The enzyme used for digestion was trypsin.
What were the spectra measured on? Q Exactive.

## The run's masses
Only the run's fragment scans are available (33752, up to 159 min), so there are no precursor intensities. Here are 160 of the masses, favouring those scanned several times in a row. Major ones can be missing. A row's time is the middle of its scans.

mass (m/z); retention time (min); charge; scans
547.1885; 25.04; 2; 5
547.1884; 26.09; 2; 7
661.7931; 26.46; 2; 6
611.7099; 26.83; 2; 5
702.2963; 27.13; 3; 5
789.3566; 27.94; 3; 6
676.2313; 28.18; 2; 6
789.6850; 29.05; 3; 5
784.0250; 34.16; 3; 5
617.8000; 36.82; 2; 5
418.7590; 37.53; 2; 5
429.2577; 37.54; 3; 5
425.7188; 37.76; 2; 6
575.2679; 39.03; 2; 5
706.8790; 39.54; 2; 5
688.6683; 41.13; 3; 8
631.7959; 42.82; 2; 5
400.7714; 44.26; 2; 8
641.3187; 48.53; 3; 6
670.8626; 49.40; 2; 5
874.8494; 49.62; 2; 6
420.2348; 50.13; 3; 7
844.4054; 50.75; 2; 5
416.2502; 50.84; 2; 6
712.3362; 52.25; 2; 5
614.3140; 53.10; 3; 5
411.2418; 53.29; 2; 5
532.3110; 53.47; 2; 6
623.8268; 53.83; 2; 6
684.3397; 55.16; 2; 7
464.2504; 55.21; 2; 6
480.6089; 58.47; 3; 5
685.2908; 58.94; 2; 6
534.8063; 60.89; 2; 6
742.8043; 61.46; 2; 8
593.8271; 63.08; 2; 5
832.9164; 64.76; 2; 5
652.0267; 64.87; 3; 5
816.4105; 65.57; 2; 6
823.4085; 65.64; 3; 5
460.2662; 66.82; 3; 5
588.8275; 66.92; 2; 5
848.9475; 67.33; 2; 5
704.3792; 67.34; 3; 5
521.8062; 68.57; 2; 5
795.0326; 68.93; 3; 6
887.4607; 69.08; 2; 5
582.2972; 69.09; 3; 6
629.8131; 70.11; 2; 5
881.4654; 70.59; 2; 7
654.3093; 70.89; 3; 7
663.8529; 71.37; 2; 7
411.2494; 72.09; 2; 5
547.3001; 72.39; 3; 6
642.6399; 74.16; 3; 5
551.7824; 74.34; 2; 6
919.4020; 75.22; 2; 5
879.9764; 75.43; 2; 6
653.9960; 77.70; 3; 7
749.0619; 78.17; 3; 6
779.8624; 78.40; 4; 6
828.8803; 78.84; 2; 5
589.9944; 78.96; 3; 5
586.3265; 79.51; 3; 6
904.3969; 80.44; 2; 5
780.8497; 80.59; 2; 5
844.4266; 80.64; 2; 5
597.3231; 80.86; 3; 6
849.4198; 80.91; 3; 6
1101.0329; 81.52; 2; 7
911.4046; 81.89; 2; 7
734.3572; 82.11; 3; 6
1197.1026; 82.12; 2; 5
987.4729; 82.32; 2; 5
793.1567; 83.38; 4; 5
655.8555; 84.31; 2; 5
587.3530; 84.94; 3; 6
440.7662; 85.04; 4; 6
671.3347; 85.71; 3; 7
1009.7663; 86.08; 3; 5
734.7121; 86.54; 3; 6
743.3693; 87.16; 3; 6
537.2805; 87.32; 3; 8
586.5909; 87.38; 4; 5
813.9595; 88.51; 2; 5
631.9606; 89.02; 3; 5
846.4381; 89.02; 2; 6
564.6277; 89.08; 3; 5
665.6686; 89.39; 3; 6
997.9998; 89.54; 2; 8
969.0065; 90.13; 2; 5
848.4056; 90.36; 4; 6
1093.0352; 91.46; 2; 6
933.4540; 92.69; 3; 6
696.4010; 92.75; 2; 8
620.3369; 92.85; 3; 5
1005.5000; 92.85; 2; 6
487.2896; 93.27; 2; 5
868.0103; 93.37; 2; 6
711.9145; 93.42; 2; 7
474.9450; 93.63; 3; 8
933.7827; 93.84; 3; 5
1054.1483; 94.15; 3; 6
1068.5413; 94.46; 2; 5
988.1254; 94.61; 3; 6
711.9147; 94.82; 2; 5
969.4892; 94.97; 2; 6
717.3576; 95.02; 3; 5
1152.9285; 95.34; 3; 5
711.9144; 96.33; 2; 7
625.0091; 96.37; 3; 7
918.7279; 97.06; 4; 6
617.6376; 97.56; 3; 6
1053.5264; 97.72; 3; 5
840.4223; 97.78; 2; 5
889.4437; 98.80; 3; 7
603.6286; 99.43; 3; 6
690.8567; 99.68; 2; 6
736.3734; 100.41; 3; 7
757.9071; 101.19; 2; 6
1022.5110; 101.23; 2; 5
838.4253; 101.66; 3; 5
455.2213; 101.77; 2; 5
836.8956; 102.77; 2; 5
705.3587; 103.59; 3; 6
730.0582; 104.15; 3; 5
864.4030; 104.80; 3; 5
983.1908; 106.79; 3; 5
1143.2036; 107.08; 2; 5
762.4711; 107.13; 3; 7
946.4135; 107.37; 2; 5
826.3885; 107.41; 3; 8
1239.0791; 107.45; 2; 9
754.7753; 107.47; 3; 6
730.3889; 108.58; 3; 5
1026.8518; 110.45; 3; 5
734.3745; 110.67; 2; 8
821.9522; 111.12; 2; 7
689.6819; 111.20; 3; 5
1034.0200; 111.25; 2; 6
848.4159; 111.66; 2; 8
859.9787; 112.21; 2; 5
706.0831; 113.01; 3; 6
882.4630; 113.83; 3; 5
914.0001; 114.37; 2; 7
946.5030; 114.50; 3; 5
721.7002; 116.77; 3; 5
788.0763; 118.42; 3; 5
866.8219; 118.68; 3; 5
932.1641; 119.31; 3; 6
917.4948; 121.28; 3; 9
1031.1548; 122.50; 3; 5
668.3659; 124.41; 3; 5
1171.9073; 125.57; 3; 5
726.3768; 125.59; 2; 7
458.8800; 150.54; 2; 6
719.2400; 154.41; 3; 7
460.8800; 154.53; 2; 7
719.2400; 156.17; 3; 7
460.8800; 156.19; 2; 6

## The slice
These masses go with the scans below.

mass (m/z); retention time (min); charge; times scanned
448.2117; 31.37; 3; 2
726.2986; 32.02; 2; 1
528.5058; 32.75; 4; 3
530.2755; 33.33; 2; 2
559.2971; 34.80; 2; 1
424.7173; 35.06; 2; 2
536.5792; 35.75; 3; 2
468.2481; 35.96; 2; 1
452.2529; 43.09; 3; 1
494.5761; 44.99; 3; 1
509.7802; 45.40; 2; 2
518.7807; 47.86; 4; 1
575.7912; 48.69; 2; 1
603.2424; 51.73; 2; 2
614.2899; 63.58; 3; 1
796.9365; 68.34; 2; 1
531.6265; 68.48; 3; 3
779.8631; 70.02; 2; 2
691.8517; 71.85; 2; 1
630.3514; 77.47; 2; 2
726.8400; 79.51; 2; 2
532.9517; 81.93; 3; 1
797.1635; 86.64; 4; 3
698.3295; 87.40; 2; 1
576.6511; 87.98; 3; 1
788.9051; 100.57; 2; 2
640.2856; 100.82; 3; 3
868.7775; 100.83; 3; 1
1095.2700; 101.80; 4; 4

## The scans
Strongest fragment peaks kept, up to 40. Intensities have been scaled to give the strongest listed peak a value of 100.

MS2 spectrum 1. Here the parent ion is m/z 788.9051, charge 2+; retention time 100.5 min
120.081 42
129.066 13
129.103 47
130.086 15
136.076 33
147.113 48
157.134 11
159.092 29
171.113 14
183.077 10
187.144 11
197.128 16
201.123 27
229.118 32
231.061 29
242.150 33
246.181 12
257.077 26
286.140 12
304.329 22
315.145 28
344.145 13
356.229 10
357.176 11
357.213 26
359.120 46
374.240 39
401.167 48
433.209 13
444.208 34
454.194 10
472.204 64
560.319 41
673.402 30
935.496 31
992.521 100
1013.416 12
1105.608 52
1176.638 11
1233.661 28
Shortlist:
#1 DDIGALGFDLWQVK - 0.99
Matched peaks: 147.113 (y1 +K); 246.181 (y2 +V); 374.240 (y3 +Q); 560.319 (y4 +W); 673.402 (y5 +L); 935.496 (y7 +FD); 992.521 (y8 +G); 1105.608 (y9 +L); 1176.638 (y10 +A); 1233.661 (y11 +G); 231.061 (b2 +DD); 344.145 (b3 +I); 401.167 (b4 +G); 472.204 (b5 +A); 129.103 (y1-H2O); 130.086 (y1-NH3); 356.229 (y3-H2O); 357.213 (y3-NH3); 454.194 (b5-H2O); 444.208 (a5); 129.066 (int GA); 171.113 (int IG); 201.123 (int DI-CO); 229.118 (int DI); 242.150 (int IGA); 286.140 (int DIG); 315.145 (int WQ); 357.176 (int DIGA); 433.209 (int LGFD); 120.081 (Imm-F); 159.092 (Imm-W)

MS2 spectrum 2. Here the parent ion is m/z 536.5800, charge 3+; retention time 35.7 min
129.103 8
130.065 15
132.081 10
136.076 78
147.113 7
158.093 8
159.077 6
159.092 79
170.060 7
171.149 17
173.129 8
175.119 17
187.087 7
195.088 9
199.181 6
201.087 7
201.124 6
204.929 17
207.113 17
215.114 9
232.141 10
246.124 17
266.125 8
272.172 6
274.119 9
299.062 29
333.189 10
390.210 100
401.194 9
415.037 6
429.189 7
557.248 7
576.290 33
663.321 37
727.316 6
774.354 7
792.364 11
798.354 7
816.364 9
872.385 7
Shortlist:
#1 YAGHQTSAESWGTGR - 0.99
Matched peaks: 175.119 (y1 +R); 232.141 (y2 +G); 333.189 (y3 +T); 390.210 (y4 +G); 576.290 (y5 +W); 663.321 (y6 +S); 792.364 (y7 +E); 429.189 (b4); 557.248 (b5 +Q); 816.364 (b8 +TSA); 158.093 (y1-NH3); 215.114 (y2-NH3); 774.354 (y7-H2O); 274.119 (b3-H2O); 727.316 (b7-H2O); 798.354 (b8-H2O); 207.113 (a2); 401.194 (a4); 159.077 (int SA); 195.088 (int GH); 201.087 (int AE); 266.125 (int HQ); 136.076 (Imm-Y); 159.092 (Imm-W)

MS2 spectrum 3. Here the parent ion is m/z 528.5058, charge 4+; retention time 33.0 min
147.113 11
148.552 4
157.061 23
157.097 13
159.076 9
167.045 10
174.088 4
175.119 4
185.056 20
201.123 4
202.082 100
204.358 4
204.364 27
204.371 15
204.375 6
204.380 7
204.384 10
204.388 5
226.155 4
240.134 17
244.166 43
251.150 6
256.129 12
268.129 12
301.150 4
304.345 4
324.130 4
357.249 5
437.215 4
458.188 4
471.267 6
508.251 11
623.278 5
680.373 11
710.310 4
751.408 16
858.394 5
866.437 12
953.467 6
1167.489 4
Shortlist:
#1 SNVGSQKPSSADSDAGEHLPK - 0.90
Matched peaks: 147.113 (y1 +K); 244.166 (y2 +P); 357.249 (y3 +L); 680.373 (y6 +GEH); 751.408 (y7 +A); 866.437 (y8 +D); 953.467 (y9 +S); 202.082 (b2 +SN); 301.150 (b3 +V); 226.155 (y2-H2O); 185.056 (b2-NH3); 174.088 (a2); 157.097 (int VG); 159.076 (int SA); 251.150 (int HL); 324.130 (int GEH); 437.215 (int GEHL); 458.188 (int PSSAD)

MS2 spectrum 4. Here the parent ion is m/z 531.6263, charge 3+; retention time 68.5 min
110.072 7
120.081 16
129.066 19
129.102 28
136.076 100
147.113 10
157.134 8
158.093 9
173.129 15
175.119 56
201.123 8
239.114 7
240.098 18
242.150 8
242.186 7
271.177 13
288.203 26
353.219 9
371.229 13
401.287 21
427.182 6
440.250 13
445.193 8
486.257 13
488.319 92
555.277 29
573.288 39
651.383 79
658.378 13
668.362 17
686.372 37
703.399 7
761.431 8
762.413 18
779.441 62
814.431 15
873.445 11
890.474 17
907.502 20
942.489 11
Shortlist:
#1 KLEDSIQQYSLLR - 0.99
Matched peaks: 175.119 (y1 +R); 288.203 (y2 +L); 401.287 (y3 +L); 488.319 (y4 +S); 651.383 (y5 +Y); 779.441 (y6 +Q); 907.502 (y7 +Q); 242.186 (b2 +KL); 371.229 (b3 +E); 486.257 (b4 +D); 573.288 (b5 +S); 686.372 (b6 +I); 814.431 (b7 +Q); 942.489 (b8 +Q); 158.093 (y1-NH3); 271.177 (y2-NH3); 761.431 (y6-H2O); 762.413 (y6-NH3); 890.474 (y7-NH3); 353.219 (b3-H2O); 555.277 (b5-H2O); 668.362 (b6-H2O); 658.378 (a6); 173.129 (int SI-CO); 201.123 (int SI); 242.150 (int IQ); 445.193 (int LEDS); 136.076 (Imm-Y)

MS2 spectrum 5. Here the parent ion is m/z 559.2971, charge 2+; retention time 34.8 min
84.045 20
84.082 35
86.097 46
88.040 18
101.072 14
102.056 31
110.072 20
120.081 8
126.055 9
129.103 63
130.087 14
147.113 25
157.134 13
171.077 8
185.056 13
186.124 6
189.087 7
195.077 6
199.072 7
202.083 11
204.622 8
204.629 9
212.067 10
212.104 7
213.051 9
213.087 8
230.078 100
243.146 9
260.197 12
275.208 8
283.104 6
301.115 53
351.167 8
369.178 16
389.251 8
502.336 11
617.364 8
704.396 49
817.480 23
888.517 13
Shortlist:
#1 DNAISDLNKK - 0.99
Matched peaks: 147.113 (y1 +K); 275.208 (y2 +K); 389.251 (y3 +N); 502.336 (y4 +L); 617.364 (y5 +D); 704.396 (y6 +S); 817.480 (y7 +I); 888.517 (y8 +A); 230.078 (b2 +DN); 301.115 (b3 +A); 129.103 (y1-H2O); 130.087 (y1-NH3); 212.067 (b2-H2O); 213.051 (b2-NH3); 283.104 (b3-H2O); 88.040 (a1); 202.083 (a2); 243.146 (int NK); 84.082 (Imm-K-NH3); 86.097 (Imm-L/I)

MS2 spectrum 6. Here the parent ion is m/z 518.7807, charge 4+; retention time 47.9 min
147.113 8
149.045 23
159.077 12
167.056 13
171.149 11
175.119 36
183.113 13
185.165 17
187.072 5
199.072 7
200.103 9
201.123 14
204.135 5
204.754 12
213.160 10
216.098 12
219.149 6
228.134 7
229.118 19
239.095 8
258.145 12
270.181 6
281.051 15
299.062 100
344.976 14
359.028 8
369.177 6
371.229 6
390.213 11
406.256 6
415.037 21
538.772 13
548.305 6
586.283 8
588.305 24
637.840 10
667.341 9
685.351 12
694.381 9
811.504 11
Shortlist:
#1 IDAQTGVLVVTGEHSPHRR - 0.90
Matched peaks: 175.119 (y1 +R); 538.772 (y9++); 588.305 (y10++ +V); 637.840 (y11++ +V); 694.381 (y12++ +L); 229.118 (b2 +ID); 586.283 (b6); 685.351 (b7 +V); 548.305 (y4-NH3); 667.341 (b7-H2O); 201.123 (a2); 258.145 (int TGV); 270.181 (int GVL); 371.229 (int TGVL)

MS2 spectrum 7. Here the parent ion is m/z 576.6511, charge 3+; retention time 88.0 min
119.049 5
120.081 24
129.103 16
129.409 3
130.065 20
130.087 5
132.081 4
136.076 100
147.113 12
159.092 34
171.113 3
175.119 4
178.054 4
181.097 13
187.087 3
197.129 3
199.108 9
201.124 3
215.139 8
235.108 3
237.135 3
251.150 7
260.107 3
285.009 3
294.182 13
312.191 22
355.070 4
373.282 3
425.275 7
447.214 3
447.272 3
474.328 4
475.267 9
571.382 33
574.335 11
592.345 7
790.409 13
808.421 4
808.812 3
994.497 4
Shortlist:
#1 ELLHVTDWYPTLIK - 0.99
Matched peaks: 147.113 (y1 +K); 373.282 (y3 +LI); 474.328 (y4 +T); 571.382 (y5 +P); 592.345 (b5); 808.421 (b7 +TD); 994.497 (b8 +W); 129.103 (y1-H2O); 130.087 (y1-NH3); 475.267 (b4-H2O); 574.335 (b5-H2O); 790.409 (b7-H2O); 215.139 (a2); 171.113 (int PT-CO); 181.097 (int PT-H2O); 199.108 (int PT); 201.124 (int VT); 237.135 (int HV); 251.150 (int LH); 294.182 (int PTL-H2O); 312.191 (int PTL); 425.275 (int PTLI); 136.076 (Imm-Y); 159.092 (Imm-W)

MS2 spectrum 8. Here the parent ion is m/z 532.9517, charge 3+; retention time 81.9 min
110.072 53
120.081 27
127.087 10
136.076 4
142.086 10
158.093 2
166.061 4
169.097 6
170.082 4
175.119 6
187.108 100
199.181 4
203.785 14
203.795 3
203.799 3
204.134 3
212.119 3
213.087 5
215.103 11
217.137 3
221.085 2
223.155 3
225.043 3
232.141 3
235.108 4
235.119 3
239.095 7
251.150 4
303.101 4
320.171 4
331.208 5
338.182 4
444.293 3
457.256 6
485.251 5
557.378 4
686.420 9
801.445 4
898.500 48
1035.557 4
Shortlist:
#1 DVFSIHPDELIVGR - 0.99
Matched peaks: 175.119 (y1 +R); 232.141 (y2 +G); 331.208 (y3 +V); 444.293 (y4 +I); 557.378 (y5 +L); 686.420 (y6 +E); 801.445 (y7 +D); 898.500 (y8 +P); 1035.557 (y9 +H); 215.103 (b2 +DV); 158.093 (y1-NH3); 187.108 (a2); 213.087 (int PD); 223.155 (int IH-CO); 235.108 (int FS); 235.119 (int HP); 251.150 (int IH); 320.171 (int SIH-H2O); 338.182 (int SIH); 485.251 (int FSIH); 110.072 (Imm-H); 120.081 (Imm-F)

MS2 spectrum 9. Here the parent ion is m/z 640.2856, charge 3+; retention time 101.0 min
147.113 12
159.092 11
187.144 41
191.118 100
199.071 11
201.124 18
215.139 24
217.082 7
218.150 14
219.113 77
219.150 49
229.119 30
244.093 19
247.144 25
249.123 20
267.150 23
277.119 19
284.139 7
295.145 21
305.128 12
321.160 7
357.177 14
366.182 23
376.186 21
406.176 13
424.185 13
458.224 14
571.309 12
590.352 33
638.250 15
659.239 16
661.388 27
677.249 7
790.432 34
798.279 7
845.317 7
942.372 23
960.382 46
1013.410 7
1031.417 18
Shortlist:
#1 FAFVEFFAPWC[+57.0215]GH[+15.9949]C[+57.0215]K - 0.35
Matched peaks: 147.113 (y1 +K); 677.249 (y5); 960.382 (y7 +PW); 1031.417 (y8 +A); 219.113 (b2 +FA); 366.182 (b3 +F); 191.118 (a2); 376.186 (int FVE); 406.176 (int EFF-H2O); 424.185 (int EFF); 159.092 (Imm-W)

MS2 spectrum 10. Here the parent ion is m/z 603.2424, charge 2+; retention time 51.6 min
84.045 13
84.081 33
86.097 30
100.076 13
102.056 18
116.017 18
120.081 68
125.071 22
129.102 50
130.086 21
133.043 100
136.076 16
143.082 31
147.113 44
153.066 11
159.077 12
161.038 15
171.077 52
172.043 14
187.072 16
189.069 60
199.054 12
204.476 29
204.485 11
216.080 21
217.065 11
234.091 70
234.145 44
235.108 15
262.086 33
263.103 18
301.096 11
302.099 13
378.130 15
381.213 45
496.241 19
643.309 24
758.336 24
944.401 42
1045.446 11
Shortlist:
#1 C[+57.0215]TGEDFDFSK - 0.99
Matched peaks: 147.113 (y1 +K); 234.145 (y2 +S); 381.213 (y3 +F); 496.241 (y4 +D); 643.309 (y5 +F); 758.336 (y6 +D); 944.401 (y8 +GE); 1045.446 (y9 +T); 262.086 (b2 +C[+57.0215]T); 129.102 (y1-H2O); 130.086 (y1-NH3); 301.096 (b3-H2O); 133.043 (a1); 234.091 (a2); 159.077 (int TG); 187.072 (int GE); 235.108 (int FS); 263.103 (int DF); 302.099 (int GED); 378.130 (int DFD); 84.045 (Imm-E-H2O); 84.081 (Imm-K-NH3); 102.056 (Imm-E); 120.081 (Imm-F)

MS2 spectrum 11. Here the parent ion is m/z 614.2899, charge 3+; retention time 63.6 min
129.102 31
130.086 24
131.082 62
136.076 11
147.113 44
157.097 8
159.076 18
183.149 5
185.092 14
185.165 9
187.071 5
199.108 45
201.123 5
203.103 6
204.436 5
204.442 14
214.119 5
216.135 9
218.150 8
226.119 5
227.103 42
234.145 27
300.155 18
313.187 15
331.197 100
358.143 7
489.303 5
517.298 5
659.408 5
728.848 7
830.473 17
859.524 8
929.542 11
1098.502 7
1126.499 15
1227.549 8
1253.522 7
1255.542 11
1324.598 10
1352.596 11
Shortlist:
#1 SAPEMFQFRDDSVPSK - 0.90
Matched peaks: 147.113 (y1 +K); 234.145 (y2 +S); 331.197 (y3 +P); 517.298 (y5 +SV); 728.848 (y12++); 159.076 (b2 +SA); 129.102 (y1-H2O); 130.086 (y1-NH3); 216.135 (y2-H2O); 313.187 (y3-H2O); 157.097 (y3-H2O++); 131.082 (a2); 185.092 (int PS); 199.108 (int PE-CO); 227.103 (int PE); 358.143 (int PEM)

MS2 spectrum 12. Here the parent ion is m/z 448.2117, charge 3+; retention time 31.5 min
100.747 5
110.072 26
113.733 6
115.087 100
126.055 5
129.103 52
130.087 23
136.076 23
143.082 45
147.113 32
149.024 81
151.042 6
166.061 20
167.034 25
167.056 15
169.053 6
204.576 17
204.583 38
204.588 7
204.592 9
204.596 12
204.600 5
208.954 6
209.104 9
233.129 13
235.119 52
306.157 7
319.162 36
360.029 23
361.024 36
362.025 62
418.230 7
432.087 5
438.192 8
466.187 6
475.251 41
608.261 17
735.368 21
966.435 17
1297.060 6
Shortlist:
#1 AAPHAC[+57.0215]PYGVGDK - 0.99
Matched peaks: 147.113 (y1 +K); 319.162 (y3 +GD); 418.230 (y4 +V); 475.251 (y5 +G); 735.368 (y7 +PY); 966.435 (y9 +AC[+57.0215]); 143.082 (b2 +AA); 608.261 (b6); 129.103 (y1-H2O); 130.087 (y1-NH3); 115.087 (a2); 209.104 (int HA); 235.119 (int PH); 306.157 (int APH); 466.187 (int PHAC[+57.0215]); 110.072 (Imm-H); 136.076 (Imm-Y)

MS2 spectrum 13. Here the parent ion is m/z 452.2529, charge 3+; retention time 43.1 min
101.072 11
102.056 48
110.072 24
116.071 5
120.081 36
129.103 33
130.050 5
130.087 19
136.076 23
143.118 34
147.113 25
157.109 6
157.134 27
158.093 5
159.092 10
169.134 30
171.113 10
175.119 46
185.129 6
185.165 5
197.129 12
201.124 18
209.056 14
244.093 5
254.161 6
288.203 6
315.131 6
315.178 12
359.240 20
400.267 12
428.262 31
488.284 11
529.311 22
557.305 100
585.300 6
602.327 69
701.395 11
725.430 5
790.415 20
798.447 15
Shortlist:
#1 RGTIEPVNEAIR - 0.99
Matched peaks: 175.119 (y1 +R); 288.203 (y2 +I); 359.240 (y3 +A); 488.284 (y4 +E); 602.327 (y5 +N); 701.395 (y6 +V); 798.447 (y7 +P); 315.178 (b3 +RGT); 158.093 (b3++); 428.262 (b4 +I); 557.305 (b5 +E); 157.109 (y1-H2O); 585.300 (y5-NH3); 400.267 (a4); 529.311 (a5); 157.134 (int AI-CO); 169.134 (int PV-CO); 185.129 (int AI); 197.129 (int PV); 244.093 (int NE); 315.131 (int NEA); 102.056 (Imm-E)

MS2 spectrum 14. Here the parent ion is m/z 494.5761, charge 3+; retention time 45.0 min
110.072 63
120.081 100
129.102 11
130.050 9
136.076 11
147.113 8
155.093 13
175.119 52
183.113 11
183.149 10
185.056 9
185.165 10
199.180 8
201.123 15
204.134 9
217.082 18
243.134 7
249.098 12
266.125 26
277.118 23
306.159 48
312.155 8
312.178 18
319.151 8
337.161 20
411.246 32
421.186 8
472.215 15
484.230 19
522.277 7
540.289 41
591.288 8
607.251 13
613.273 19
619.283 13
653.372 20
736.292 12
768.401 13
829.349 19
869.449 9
Shortlist:
#1 HQAFETDLEVHR - 0.99
Matched peaks: 175.119 (y1 +R); 312.178 (y2 +H); 411.246 (y3 +V); 540.289 (y4 +E); 653.372 (y5 +L); 768.401 (y6 +D); 869.449 (y7 +T); 266.125 (b2 +HQ); 337.161 (b3 +A); 484.230 (b4 +F); 613.273 (b5 +E); 829.349 (b7 +TD); 522.277 (y4-H2O); 249.098 (b2-NH3); 319.151 (b3-H2O); 217.082 (int TD); 243.134 (int LE); 277.118 (int FE); 110.072 (Imm-H); 120.081 (Imm-F)

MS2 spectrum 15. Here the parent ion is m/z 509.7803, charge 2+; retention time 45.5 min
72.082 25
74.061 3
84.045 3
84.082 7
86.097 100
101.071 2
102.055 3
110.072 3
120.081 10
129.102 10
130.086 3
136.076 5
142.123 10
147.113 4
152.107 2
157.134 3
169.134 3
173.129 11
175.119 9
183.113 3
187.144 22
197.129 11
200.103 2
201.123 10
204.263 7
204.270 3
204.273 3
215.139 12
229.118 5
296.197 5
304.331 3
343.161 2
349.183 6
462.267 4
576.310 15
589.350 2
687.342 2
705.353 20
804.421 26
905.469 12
Shortlist:
#1 ITVENLSSR - 0.99
Matched peaks: 175.119 (y1 +R); 349.183 (y3 +SS); 462.267 (y4 +L); 576.310 (y5 +N); 705.353 (y6 +E); 804.421 (y7 +V); 905.469 (y8 +T); 215.139 (b2 +IT); 687.342 (y6-H2O); 197.129 (b2-H2O); 296.197 (b3-H2O); 187.144 (a2); 173.129 (int TV-CO); 183.113 (int TV-H2O); 201.123 (int TV); 229.118 (int VE); 343.161 (int VEN); 72.082 (Imm-V); 74.061 (Imm-T); 84.045 (Imm-E-H2O); 86.097 (Imm-L/I); 102.055 (Imm-E)

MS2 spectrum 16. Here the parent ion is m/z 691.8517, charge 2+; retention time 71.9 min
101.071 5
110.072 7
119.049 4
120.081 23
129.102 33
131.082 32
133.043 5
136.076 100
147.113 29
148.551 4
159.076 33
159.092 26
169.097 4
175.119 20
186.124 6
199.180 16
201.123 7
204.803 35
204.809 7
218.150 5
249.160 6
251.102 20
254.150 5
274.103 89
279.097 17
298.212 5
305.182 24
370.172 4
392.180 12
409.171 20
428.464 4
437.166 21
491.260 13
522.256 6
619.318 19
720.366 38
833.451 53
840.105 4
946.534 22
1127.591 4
Shortlist:
#1 SADYIITGAWSAK - 0.99
Matched peaks: 147.113 (y1 +K); 218.150 (y2 +A); 305.182 (y3 +S); 491.260 (y4 +W); 619.318 (y6 +GA); 720.366 (y7 +T); 833.451 (y8 +I); 946.534 (y9 +I); 159.076 (b2 +SA); 274.103 (b3 +D); 437.166 (b4 +Y); 129.102 (y1-H2O); 201.123 (y2-NH3); 131.082 (a2); 409.171 (a4); 251.102 (int DY-CO); 279.097 (int DY); 392.180 (int DYI); 136.076 (Imm-Y); 159.092 (Imm-W)

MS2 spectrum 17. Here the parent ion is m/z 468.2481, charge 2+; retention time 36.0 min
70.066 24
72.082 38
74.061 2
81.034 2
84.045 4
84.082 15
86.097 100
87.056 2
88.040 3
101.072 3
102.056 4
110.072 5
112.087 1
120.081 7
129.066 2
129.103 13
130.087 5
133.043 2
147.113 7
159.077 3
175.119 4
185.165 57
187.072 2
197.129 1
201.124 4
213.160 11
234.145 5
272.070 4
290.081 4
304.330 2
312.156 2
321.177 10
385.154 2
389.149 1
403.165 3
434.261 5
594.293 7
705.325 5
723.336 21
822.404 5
Shortlist:
#1 LVEC[+57.0215]LSSK - 0.99
Matched peaks: 147.113 (y1 +K); 234.145 (y2 +S); 321.177 (y3 +S); 434.261 (y4 +L); 594.293 (y5 +C[+57.0215]); 723.336 (y6 +E); 822.404 (y7 +V); 213.160 (b2 +LV); 129.103 (y1-H2O); 130.087 (y1-NH3); 705.325 (y6-H2O); 185.165 (a2); 201.124 (int LS); 272.070 (int EC[+57.0215]-H2O); 290.081 (int EC[+57.0215]); 385.154 (int EC[+57.0215]L-H2O); 389.149 (int VEC[+57.0215]); 403.165 (int EC[+57.0215]L); 72.082 (Imm-V); 84.045 (Imm-E-H2O); 84.082 (Imm-K-NH3); 86.097 (Imm-L/I); 102.056 (Imm-E); 133.043 (Imm-C(cam))

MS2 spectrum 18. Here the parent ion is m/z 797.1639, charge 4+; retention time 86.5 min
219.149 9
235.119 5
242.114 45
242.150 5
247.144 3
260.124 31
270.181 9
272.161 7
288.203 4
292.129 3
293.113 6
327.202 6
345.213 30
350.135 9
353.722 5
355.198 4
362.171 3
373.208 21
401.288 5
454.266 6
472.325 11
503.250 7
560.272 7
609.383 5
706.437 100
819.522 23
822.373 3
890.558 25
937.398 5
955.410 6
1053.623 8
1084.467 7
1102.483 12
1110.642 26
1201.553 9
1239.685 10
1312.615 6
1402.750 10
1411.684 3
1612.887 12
Shortlist:
#1 TTGIVFDSGDGVSHTVPIYEGYALPHAILR - 0.90
Matched peaks: 288.203 (y2 +LR); 401.288 (y3 +I); 472.325 (y4 +A); 609.383 (y5 +H); 706.437 (y6 +P); 353.722 (y6++); 819.522 (y7 +L); 890.558 (y8 +A); 1053.623 (y9 +Y); 1110.642 (y10 +G); 1239.685 (y11 +E); 1402.750 (y12 +Y); 1612.887 (y14 +PI); 260.124 (b3 +TTG); 373.208 (b4 +I); 242.114 (b3-H2O); 355.198 (b4-H2O); 454.266 (b5-H2O); 345.213 (a4); 219.149 (int VF-CO); 235.119 (int PH); 247.144 (int VF); 270.181 (int GIV); 272.161 (int TGI); 292.129 (int GYA); 293.113 (int YE); 350.135 (int FDS); 362.171 (int VFD); 503.250 (int PIYE); 560.272 (int PIYEG)

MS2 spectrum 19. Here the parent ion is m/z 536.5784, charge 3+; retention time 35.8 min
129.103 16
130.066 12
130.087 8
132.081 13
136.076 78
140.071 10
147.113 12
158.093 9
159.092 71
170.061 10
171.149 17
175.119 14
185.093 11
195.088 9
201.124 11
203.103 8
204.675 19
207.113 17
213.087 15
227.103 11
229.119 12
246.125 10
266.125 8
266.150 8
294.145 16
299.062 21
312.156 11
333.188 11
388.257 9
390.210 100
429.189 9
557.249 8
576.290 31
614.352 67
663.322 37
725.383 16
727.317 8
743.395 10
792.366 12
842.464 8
Same precursor as scan 2 and at about the same time. The peaks in common include scan 2's b4, b5, y1, y3, y4, y5, y6 and y7.
Shortlist:
#1 YAGHQTSAESWGTGR - 0.99
Matched peaks: 175.119 (y1 +R); 333.188 (y3 +TG); 390.210 (y4 +G); 576.290 (y5 +W); 663.322 (y6 +S); 792.366 (y7 +E); 429.189 (b4); 557.249 (b5 +Q); 158.093 (y1-NH3); 727.317 (b7-H2O); 207.113 (a2); 195.088 (int GH); 266.125 (int HQ); 136.076 (Imm-Y); 159.092 (Imm-W)

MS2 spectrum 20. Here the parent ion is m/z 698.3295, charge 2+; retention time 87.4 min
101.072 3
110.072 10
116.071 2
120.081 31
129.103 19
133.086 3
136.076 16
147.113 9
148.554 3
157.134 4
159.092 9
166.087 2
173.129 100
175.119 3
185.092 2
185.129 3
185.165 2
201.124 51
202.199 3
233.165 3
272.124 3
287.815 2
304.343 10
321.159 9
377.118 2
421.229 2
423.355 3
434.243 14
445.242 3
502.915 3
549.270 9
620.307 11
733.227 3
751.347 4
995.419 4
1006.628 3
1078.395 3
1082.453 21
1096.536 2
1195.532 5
Shortlist:
#1 SILSDEMADLCAK - 0.99
Matched peaks: 147.113 (y1 +K); 321.159 (y3 +CA); 434.243 (y4 +L); 549.270 (y5 +D); 620.307 (y6 +A); 751.347 (y7 +M); 995.419 (y9 +DE); 1082.453 (y10 +S); 1195.532 (y11 +L); 201.124 (b2 +SI); 129.103 (y1-H2O); 173.129 (a2)

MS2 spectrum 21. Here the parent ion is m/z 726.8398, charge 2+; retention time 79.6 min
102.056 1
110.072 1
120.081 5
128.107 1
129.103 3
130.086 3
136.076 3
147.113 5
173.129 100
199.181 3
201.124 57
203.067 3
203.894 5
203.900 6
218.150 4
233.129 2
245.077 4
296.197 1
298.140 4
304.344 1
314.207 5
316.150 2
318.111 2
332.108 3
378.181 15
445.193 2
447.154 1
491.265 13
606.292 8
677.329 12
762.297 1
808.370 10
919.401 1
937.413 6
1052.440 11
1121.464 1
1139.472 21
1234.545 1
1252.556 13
Against scan 20, the neutral mass is about 57.02 Da heavier. Shared peaks include that scan's b2 and y1. Shifted by that mass: scan 20's y3 to 378.181, y4 to 491.265, y5 to 606.292, y6 to 677.329, y7 to 808.370.
Shortlist:
#1 SILSDEMADLC[+57.0215]AK - 0.99
Matched peaks: 147.113 (y1 +K); 218.150 (y2 +A); 378.181 (y3 +C[+57.0215]); 491.265 (y4 +L); 606.292 (y5 +D); 677.329 (y6 +A); 808.370 (y7 +M); 937.413 (y8 +E); 1052.440 (y9 +D); 1139.472 (y10 +S); 1252.556 (y11 +L); 201.124 (b2 +SI); 314.207 (b3 +L); 129.103 (y1-H2O); 130.086 (y1-NH3); 919.401 (y8-H2O); 1121.464 (y10-H2O); 1234.545 (y11-H2O); 296.197 (b3-H2O); 173.129 (a2); 203.067 (int SD); 245.077 (int DE); 298.140 (int LSD-H2O); 316.150 (int LSD); 318.111 (int MAD); 332.108 (int SDE); 445.193 (int LSDE); 447.154 (int DEMA); 102.056 (Imm-E)

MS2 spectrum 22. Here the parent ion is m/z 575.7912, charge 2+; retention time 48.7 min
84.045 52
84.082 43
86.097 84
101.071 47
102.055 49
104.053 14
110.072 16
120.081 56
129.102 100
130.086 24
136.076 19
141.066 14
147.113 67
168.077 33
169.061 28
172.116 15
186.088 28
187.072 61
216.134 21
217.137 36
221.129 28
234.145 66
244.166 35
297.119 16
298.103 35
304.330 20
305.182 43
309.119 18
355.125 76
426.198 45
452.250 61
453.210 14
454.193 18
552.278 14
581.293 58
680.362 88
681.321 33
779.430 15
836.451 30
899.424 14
Shortlist:
#1 QGEGVVEFASK - 0.99
Matched peaks: 147.113 (y1 +K); 234.145 (y2 +S); 305.182 (y3 +A); 452.250 (y4 +F); 581.293 (y5 +E); 680.362 (y6 +V); 779.430 (y7 +V); 836.451 (y8 +G); 186.088 (b2 +QG); 129.102 (y1-H2O); 130.086 (y1-NH3); 216.134 (y2-H2O); 168.077 (b2-H2O); 169.061 (b2-NH3); 297.119 (b3-H2O); 298.103 (b3-NH3); 355.125 (b4-NH3); 453.210 (b5-H2O); 454.193 (b5-NH3); 552.278 (b6-H2O); 681.321 (b7-H2O); 899.424 (b9-H2O); 101.071 (a1); 187.072 (int GE); 84.045 (Imm-E-H2O); 84.082 (Imm-K-NH3); 102.055 (Imm-E); 120.081 (Imm-F)

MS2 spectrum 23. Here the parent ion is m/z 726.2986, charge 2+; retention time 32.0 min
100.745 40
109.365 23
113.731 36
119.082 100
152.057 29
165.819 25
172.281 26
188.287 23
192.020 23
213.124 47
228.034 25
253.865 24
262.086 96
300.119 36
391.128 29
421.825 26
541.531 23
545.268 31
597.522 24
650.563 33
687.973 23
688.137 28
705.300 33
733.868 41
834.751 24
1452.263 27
Shortlist:
#1 TC[+57.0215]EIQDC[+57.0215]PEGSR - 0.90
Matched peaks: 545.268 (y5); 705.300 (y6 +C[+57.0215]); 262.086 (b2 +TC[+57.0215]); 391.128 (b3 +E)

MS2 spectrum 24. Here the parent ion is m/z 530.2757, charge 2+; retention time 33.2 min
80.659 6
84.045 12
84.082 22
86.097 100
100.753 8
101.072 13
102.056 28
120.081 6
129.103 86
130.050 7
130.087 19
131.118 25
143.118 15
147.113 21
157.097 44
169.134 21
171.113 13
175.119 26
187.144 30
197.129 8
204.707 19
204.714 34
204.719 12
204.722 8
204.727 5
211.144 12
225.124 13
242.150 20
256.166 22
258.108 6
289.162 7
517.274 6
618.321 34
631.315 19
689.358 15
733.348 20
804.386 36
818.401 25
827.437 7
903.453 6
Shortlist:
#1 LQEALSENR - 0.99
Matched peaks: 175.119 (y1 +R); 289.162 (y2 +N); 618.321 (y5 +LSE); 689.358 (y6 +A); 818.401 (y7 +E); 242.150 (b2 +LQ); 225.124 (b2-NH3); 84.045 (Imm-E-H2O); 86.097 (Imm-L/I); 101.072 (Imm-Q); 102.056 (Imm-E)

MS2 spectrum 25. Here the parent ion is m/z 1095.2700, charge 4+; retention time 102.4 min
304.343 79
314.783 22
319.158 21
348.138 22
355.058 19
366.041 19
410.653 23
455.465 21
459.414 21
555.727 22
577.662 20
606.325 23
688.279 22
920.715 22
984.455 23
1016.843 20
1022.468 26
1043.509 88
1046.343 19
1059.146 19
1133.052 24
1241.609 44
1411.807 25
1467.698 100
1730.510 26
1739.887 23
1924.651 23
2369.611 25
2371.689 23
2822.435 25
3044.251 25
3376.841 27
Shortlist: unidentified

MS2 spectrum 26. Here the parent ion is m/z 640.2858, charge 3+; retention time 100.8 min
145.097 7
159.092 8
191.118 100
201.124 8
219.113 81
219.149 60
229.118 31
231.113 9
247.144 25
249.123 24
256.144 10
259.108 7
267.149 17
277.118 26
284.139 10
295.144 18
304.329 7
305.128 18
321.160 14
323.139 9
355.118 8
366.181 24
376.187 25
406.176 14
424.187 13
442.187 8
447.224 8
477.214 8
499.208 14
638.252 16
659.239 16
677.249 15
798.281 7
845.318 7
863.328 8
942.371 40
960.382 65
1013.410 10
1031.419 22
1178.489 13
Shortlist:
#1 FAFVEFFAPWC[+57.0215]GH[+15.9949]C[+57.0215]K - 0.60
Matched peaks: 677.249 (y5); 863.328 (y6 +W); 960.382 (y7 +P); 1031.419 (y8 +A); 1178.489 (y9 +F); 219.113 (b2 +FA); 366.181 (b3 +F); 442.187 (y3-H2O); 499.208 (y4-H2O); 191.118 (a2); 201.124 (int VE-CO); 219.149 (int FV-CO); 229.118 (int VE); 247.144 (int FV); 249.123 (int EF-CO); 256.144 (int PW-CO); 259.108 (int EF-H2O); 267.149 (int FF-CO); 277.118 (int EF); 284.139 (int PW); 295.144 (int FF); 376.187 (int FVE); 406.176 (int EFF-H2O); 424.187 (int EFF); 447.224 (int AFVE); 159.092 (Imm-W)

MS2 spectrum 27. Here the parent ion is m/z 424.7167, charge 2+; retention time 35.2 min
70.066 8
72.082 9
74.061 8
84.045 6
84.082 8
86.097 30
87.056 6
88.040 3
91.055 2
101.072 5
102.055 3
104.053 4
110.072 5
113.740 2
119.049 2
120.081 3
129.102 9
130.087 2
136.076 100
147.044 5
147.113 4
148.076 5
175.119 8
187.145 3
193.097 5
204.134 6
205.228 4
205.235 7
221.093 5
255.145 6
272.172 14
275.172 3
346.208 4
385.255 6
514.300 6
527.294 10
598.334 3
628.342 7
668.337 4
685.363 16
Shortlist:
#1 YGNELPR - 0.99
Matched peaks: 175.119 (y1 +R); 272.172 (y2 +P); 385.255 (y3 +L); 514.300 (y4 +E); 628.342 (y5 +N); 685.363 (y6 +G); 221.093 (b2 +YG); 255.145 (y2-NH3); 668.337 (y6-NH3); 193.097 (a2); 70.066 (Imm-P); 84.045 (Imm-E-H2O); 86.097 (Imm-L/I); 87.056 (Imm-N); 102.055 (Imm-E); 136.076 (Imm-Y)

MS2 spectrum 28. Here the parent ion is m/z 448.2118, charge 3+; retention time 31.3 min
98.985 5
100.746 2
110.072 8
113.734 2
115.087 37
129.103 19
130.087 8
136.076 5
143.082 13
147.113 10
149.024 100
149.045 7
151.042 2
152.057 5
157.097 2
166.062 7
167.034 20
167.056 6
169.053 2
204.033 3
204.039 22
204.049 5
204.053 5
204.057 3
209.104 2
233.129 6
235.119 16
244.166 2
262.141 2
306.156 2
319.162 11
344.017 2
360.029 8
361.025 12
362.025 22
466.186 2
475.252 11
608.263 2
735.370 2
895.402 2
Same precursor as scan 12 and at about the same time. The peaks in common include scan 12's b2, b6, y1, y3, y5 and y7.
Shortlist:
#1 AAPHAC[+57.0215]PYGVGDK - 0.99
Matched peaks: 147.113 (y1 +K); 262.141 (y2 +D); 319.162 (y3 +G); 475.252 (y5 +GV); 735.370 (y7 +PY); 895.402 (y8 +C[+57.0215]); 143.082 (b2 +AA); 608.263 (b6); 129.103 (y1-H2O); 130.087 (y1-NH3); 115.087 (a2); 306.156 (int APH); 466.186 (int PHAC[+57.0215]); 110.072 (Imm-H); 136.076 (Imm-Y)

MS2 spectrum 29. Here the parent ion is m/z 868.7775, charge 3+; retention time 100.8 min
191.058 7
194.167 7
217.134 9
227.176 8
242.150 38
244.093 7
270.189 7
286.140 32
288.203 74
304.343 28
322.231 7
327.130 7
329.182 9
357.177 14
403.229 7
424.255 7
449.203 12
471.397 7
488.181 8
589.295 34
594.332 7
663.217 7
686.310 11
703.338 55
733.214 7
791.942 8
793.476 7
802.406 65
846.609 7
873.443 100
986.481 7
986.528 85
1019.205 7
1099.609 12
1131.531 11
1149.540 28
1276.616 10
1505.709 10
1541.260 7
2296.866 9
Shortlist:
#1 GLAADQTESLYIGDAILAVNGEDLR - 0.90
Matched peaks: 288.203 (y2 +LR); 403.229 (y3 +D); 589.295 (y5 +GE); 703.338 (y6 +N); 802.406 (y7 +V); 873.443 (y8 +A); 986.528 (y9 +L); 1099.609 (y10 +I); 242.150 (b3 +GLA); 986.481 (b10); 1149.540 (b11 +Y); 1505.709 (b15); 686.310 (y6-NH3); 1131.531 (b11-H2O); 227.176 (int IL); 244.093 (int DQ); 286.140 (int IGD); 357.177 (int IGDA); 449.203 (int YIGD)

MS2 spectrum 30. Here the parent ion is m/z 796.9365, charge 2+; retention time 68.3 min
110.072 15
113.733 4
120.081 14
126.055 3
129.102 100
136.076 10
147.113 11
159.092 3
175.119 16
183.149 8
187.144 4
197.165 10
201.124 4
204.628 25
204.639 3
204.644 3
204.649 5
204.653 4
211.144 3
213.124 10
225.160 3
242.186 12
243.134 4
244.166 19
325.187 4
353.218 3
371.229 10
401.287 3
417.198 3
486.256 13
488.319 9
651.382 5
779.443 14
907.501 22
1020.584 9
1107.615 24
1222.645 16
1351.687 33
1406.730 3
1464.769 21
Same neutral mass as scan 4, in a different charge state and at about the same time. Recurring here: that scan's b3, b4, y1, y3, y4, y5, y6 and y7.
Shortlist:
#1 KLEDSIQQYSLLR - 0.99
Matched peaks: 175.119 (y1 +R); 401.287 (y3 +LL); 488.319 (y4 +S); 651.382 (y5 +Y); 779.443 (y6 +Q); 907.501 (y7 +Q); 1020.584 (y8 +I); 1107.615 (y9 +S); 1222.645 (y10 +D); 1351.687 (y11 +E); 1464.769 (y12 +L); 242.186 (b2 +KL); 371.229 (b3 +E); 486.256 (b4 +D); 225.160 (b2-NH3); 353.218 (b3-H2O); 201.124 (int SI); 243.134 (int LE); 136.076 (Imm-Y)

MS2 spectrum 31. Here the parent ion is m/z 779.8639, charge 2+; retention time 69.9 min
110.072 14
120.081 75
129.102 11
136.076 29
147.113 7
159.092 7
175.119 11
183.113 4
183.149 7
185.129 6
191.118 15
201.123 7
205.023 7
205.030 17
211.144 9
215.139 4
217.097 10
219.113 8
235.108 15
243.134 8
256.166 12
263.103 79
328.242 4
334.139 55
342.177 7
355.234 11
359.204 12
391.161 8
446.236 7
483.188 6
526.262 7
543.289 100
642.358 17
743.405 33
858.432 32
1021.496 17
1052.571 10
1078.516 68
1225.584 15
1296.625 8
Shortlist:
#1 FDAFGYDTVPSPSR - 0.99
Matched peaks: 175.119 (y1 +R); 359.204 (y3 +PS); 446.236 (y4 +S); 543.289 (y5 +P); 642.358 (y6 +V); 743.405 (y7 +T); 858.432 (y8 +D); 1021.496 (y9 +Y); 1078.516 (y10 +G); 1225.584 (y11 +F); 1296.625 (y12 +A); 263.103 (b2 +FD); 334.139 (b3 +A); 342.177 (y3-NH3); 526.262 (y5-NH3); 235.108 (a2); 183.113 (int TV-H2O); 191.118 (int AF-CO); 201.123 (int TV); 219.113 (int AF); 391.161 (int DAFG); 483.188 (int FGYD); 120.081 (Imm-F); 136.076 (Imm-Y)

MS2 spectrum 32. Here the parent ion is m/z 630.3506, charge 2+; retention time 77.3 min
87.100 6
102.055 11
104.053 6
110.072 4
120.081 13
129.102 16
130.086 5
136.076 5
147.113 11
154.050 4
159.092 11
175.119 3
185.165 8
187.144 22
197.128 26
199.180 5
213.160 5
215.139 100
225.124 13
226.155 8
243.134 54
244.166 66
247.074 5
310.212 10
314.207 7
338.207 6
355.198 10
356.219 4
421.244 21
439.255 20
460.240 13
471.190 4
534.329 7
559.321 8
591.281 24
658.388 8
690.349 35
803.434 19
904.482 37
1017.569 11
Shortlist:
#1 ELITLVMSEPK - 0.99
Matched peaks: 147.113 (y1 +K); 244.166 (y2 +P); 460.240 (y4 +SE); 591.281 (y5 +M); 690.349 (y6 +V); 803.434 (y7 +L); 904.482 (y8 +T); 1017.569 (y9 +I); 243.134 (b2 +EL); 356.219 (b3 +I); 129.102 (y1-H2O); 130.086 (y1-NH3); 226.155 (y2-H2O); 355.198 (y3-H2O); 225.124 (b2-H2O); 338.207 (b3-H2O); 439.255 (b4-H2O); 102.055 (a1); 215.139 (a2); 185.165 (int LV-CO); 213.160 (int LV); 314.207 (int TLV); 104.053 (Imm-M)

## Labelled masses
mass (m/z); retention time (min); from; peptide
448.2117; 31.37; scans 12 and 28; AAPHAC[+57.0215]PYGVGDK
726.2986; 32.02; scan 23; TC[+57.0215]EIQDC[+57.0215]PEGSR
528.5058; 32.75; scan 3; SNVGSQKPSSADSDAGEHLPK
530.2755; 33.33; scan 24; LQEALSENR
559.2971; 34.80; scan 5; DNAISDLNKK
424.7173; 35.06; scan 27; YGNELPR
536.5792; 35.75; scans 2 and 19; YAGHQTSAESWGTGR
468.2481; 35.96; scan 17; LVEC[+57.0215]LSSK
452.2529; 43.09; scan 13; RGTIEPVNEAIR
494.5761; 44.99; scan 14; HQAFETDLEVHR
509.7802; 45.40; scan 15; ITVENLSSR
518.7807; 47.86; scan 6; IDAQTGVLVVTGEHSPHRR
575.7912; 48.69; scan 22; QGEGVVEFASK
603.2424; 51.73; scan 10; C[+57.0215]TGEDFDFSK
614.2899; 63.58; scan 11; SAPEMFQFRDDSVPSK
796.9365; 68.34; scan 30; KLEDSIQQYSLLR
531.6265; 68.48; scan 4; KLEDSIQQYSLLR
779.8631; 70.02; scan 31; FDAFGYDTVPSPSR
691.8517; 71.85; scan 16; SADYIITGAWSAK
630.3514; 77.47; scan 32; ELITLVMSEPK
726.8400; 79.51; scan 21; SILSDEMADLC[+57.0215]AK
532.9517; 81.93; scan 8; DVFSIHPDELIVGR
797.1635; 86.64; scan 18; TTGIVFDSGDGVSHTVPIYEGYALPHAILR
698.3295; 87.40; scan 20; SILSDEMADLCAK
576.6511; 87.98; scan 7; ELLHVTDWYPTLIK
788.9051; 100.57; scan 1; DDIGALGFDLWQVK
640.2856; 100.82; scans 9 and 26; FAFVEFFAPWC[+57.0215]GH[+15.9949]C[+57.0215]K (uncertain)
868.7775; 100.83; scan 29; GLAADQTESLYIGDAILAVNGEDLR
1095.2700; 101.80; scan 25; unknown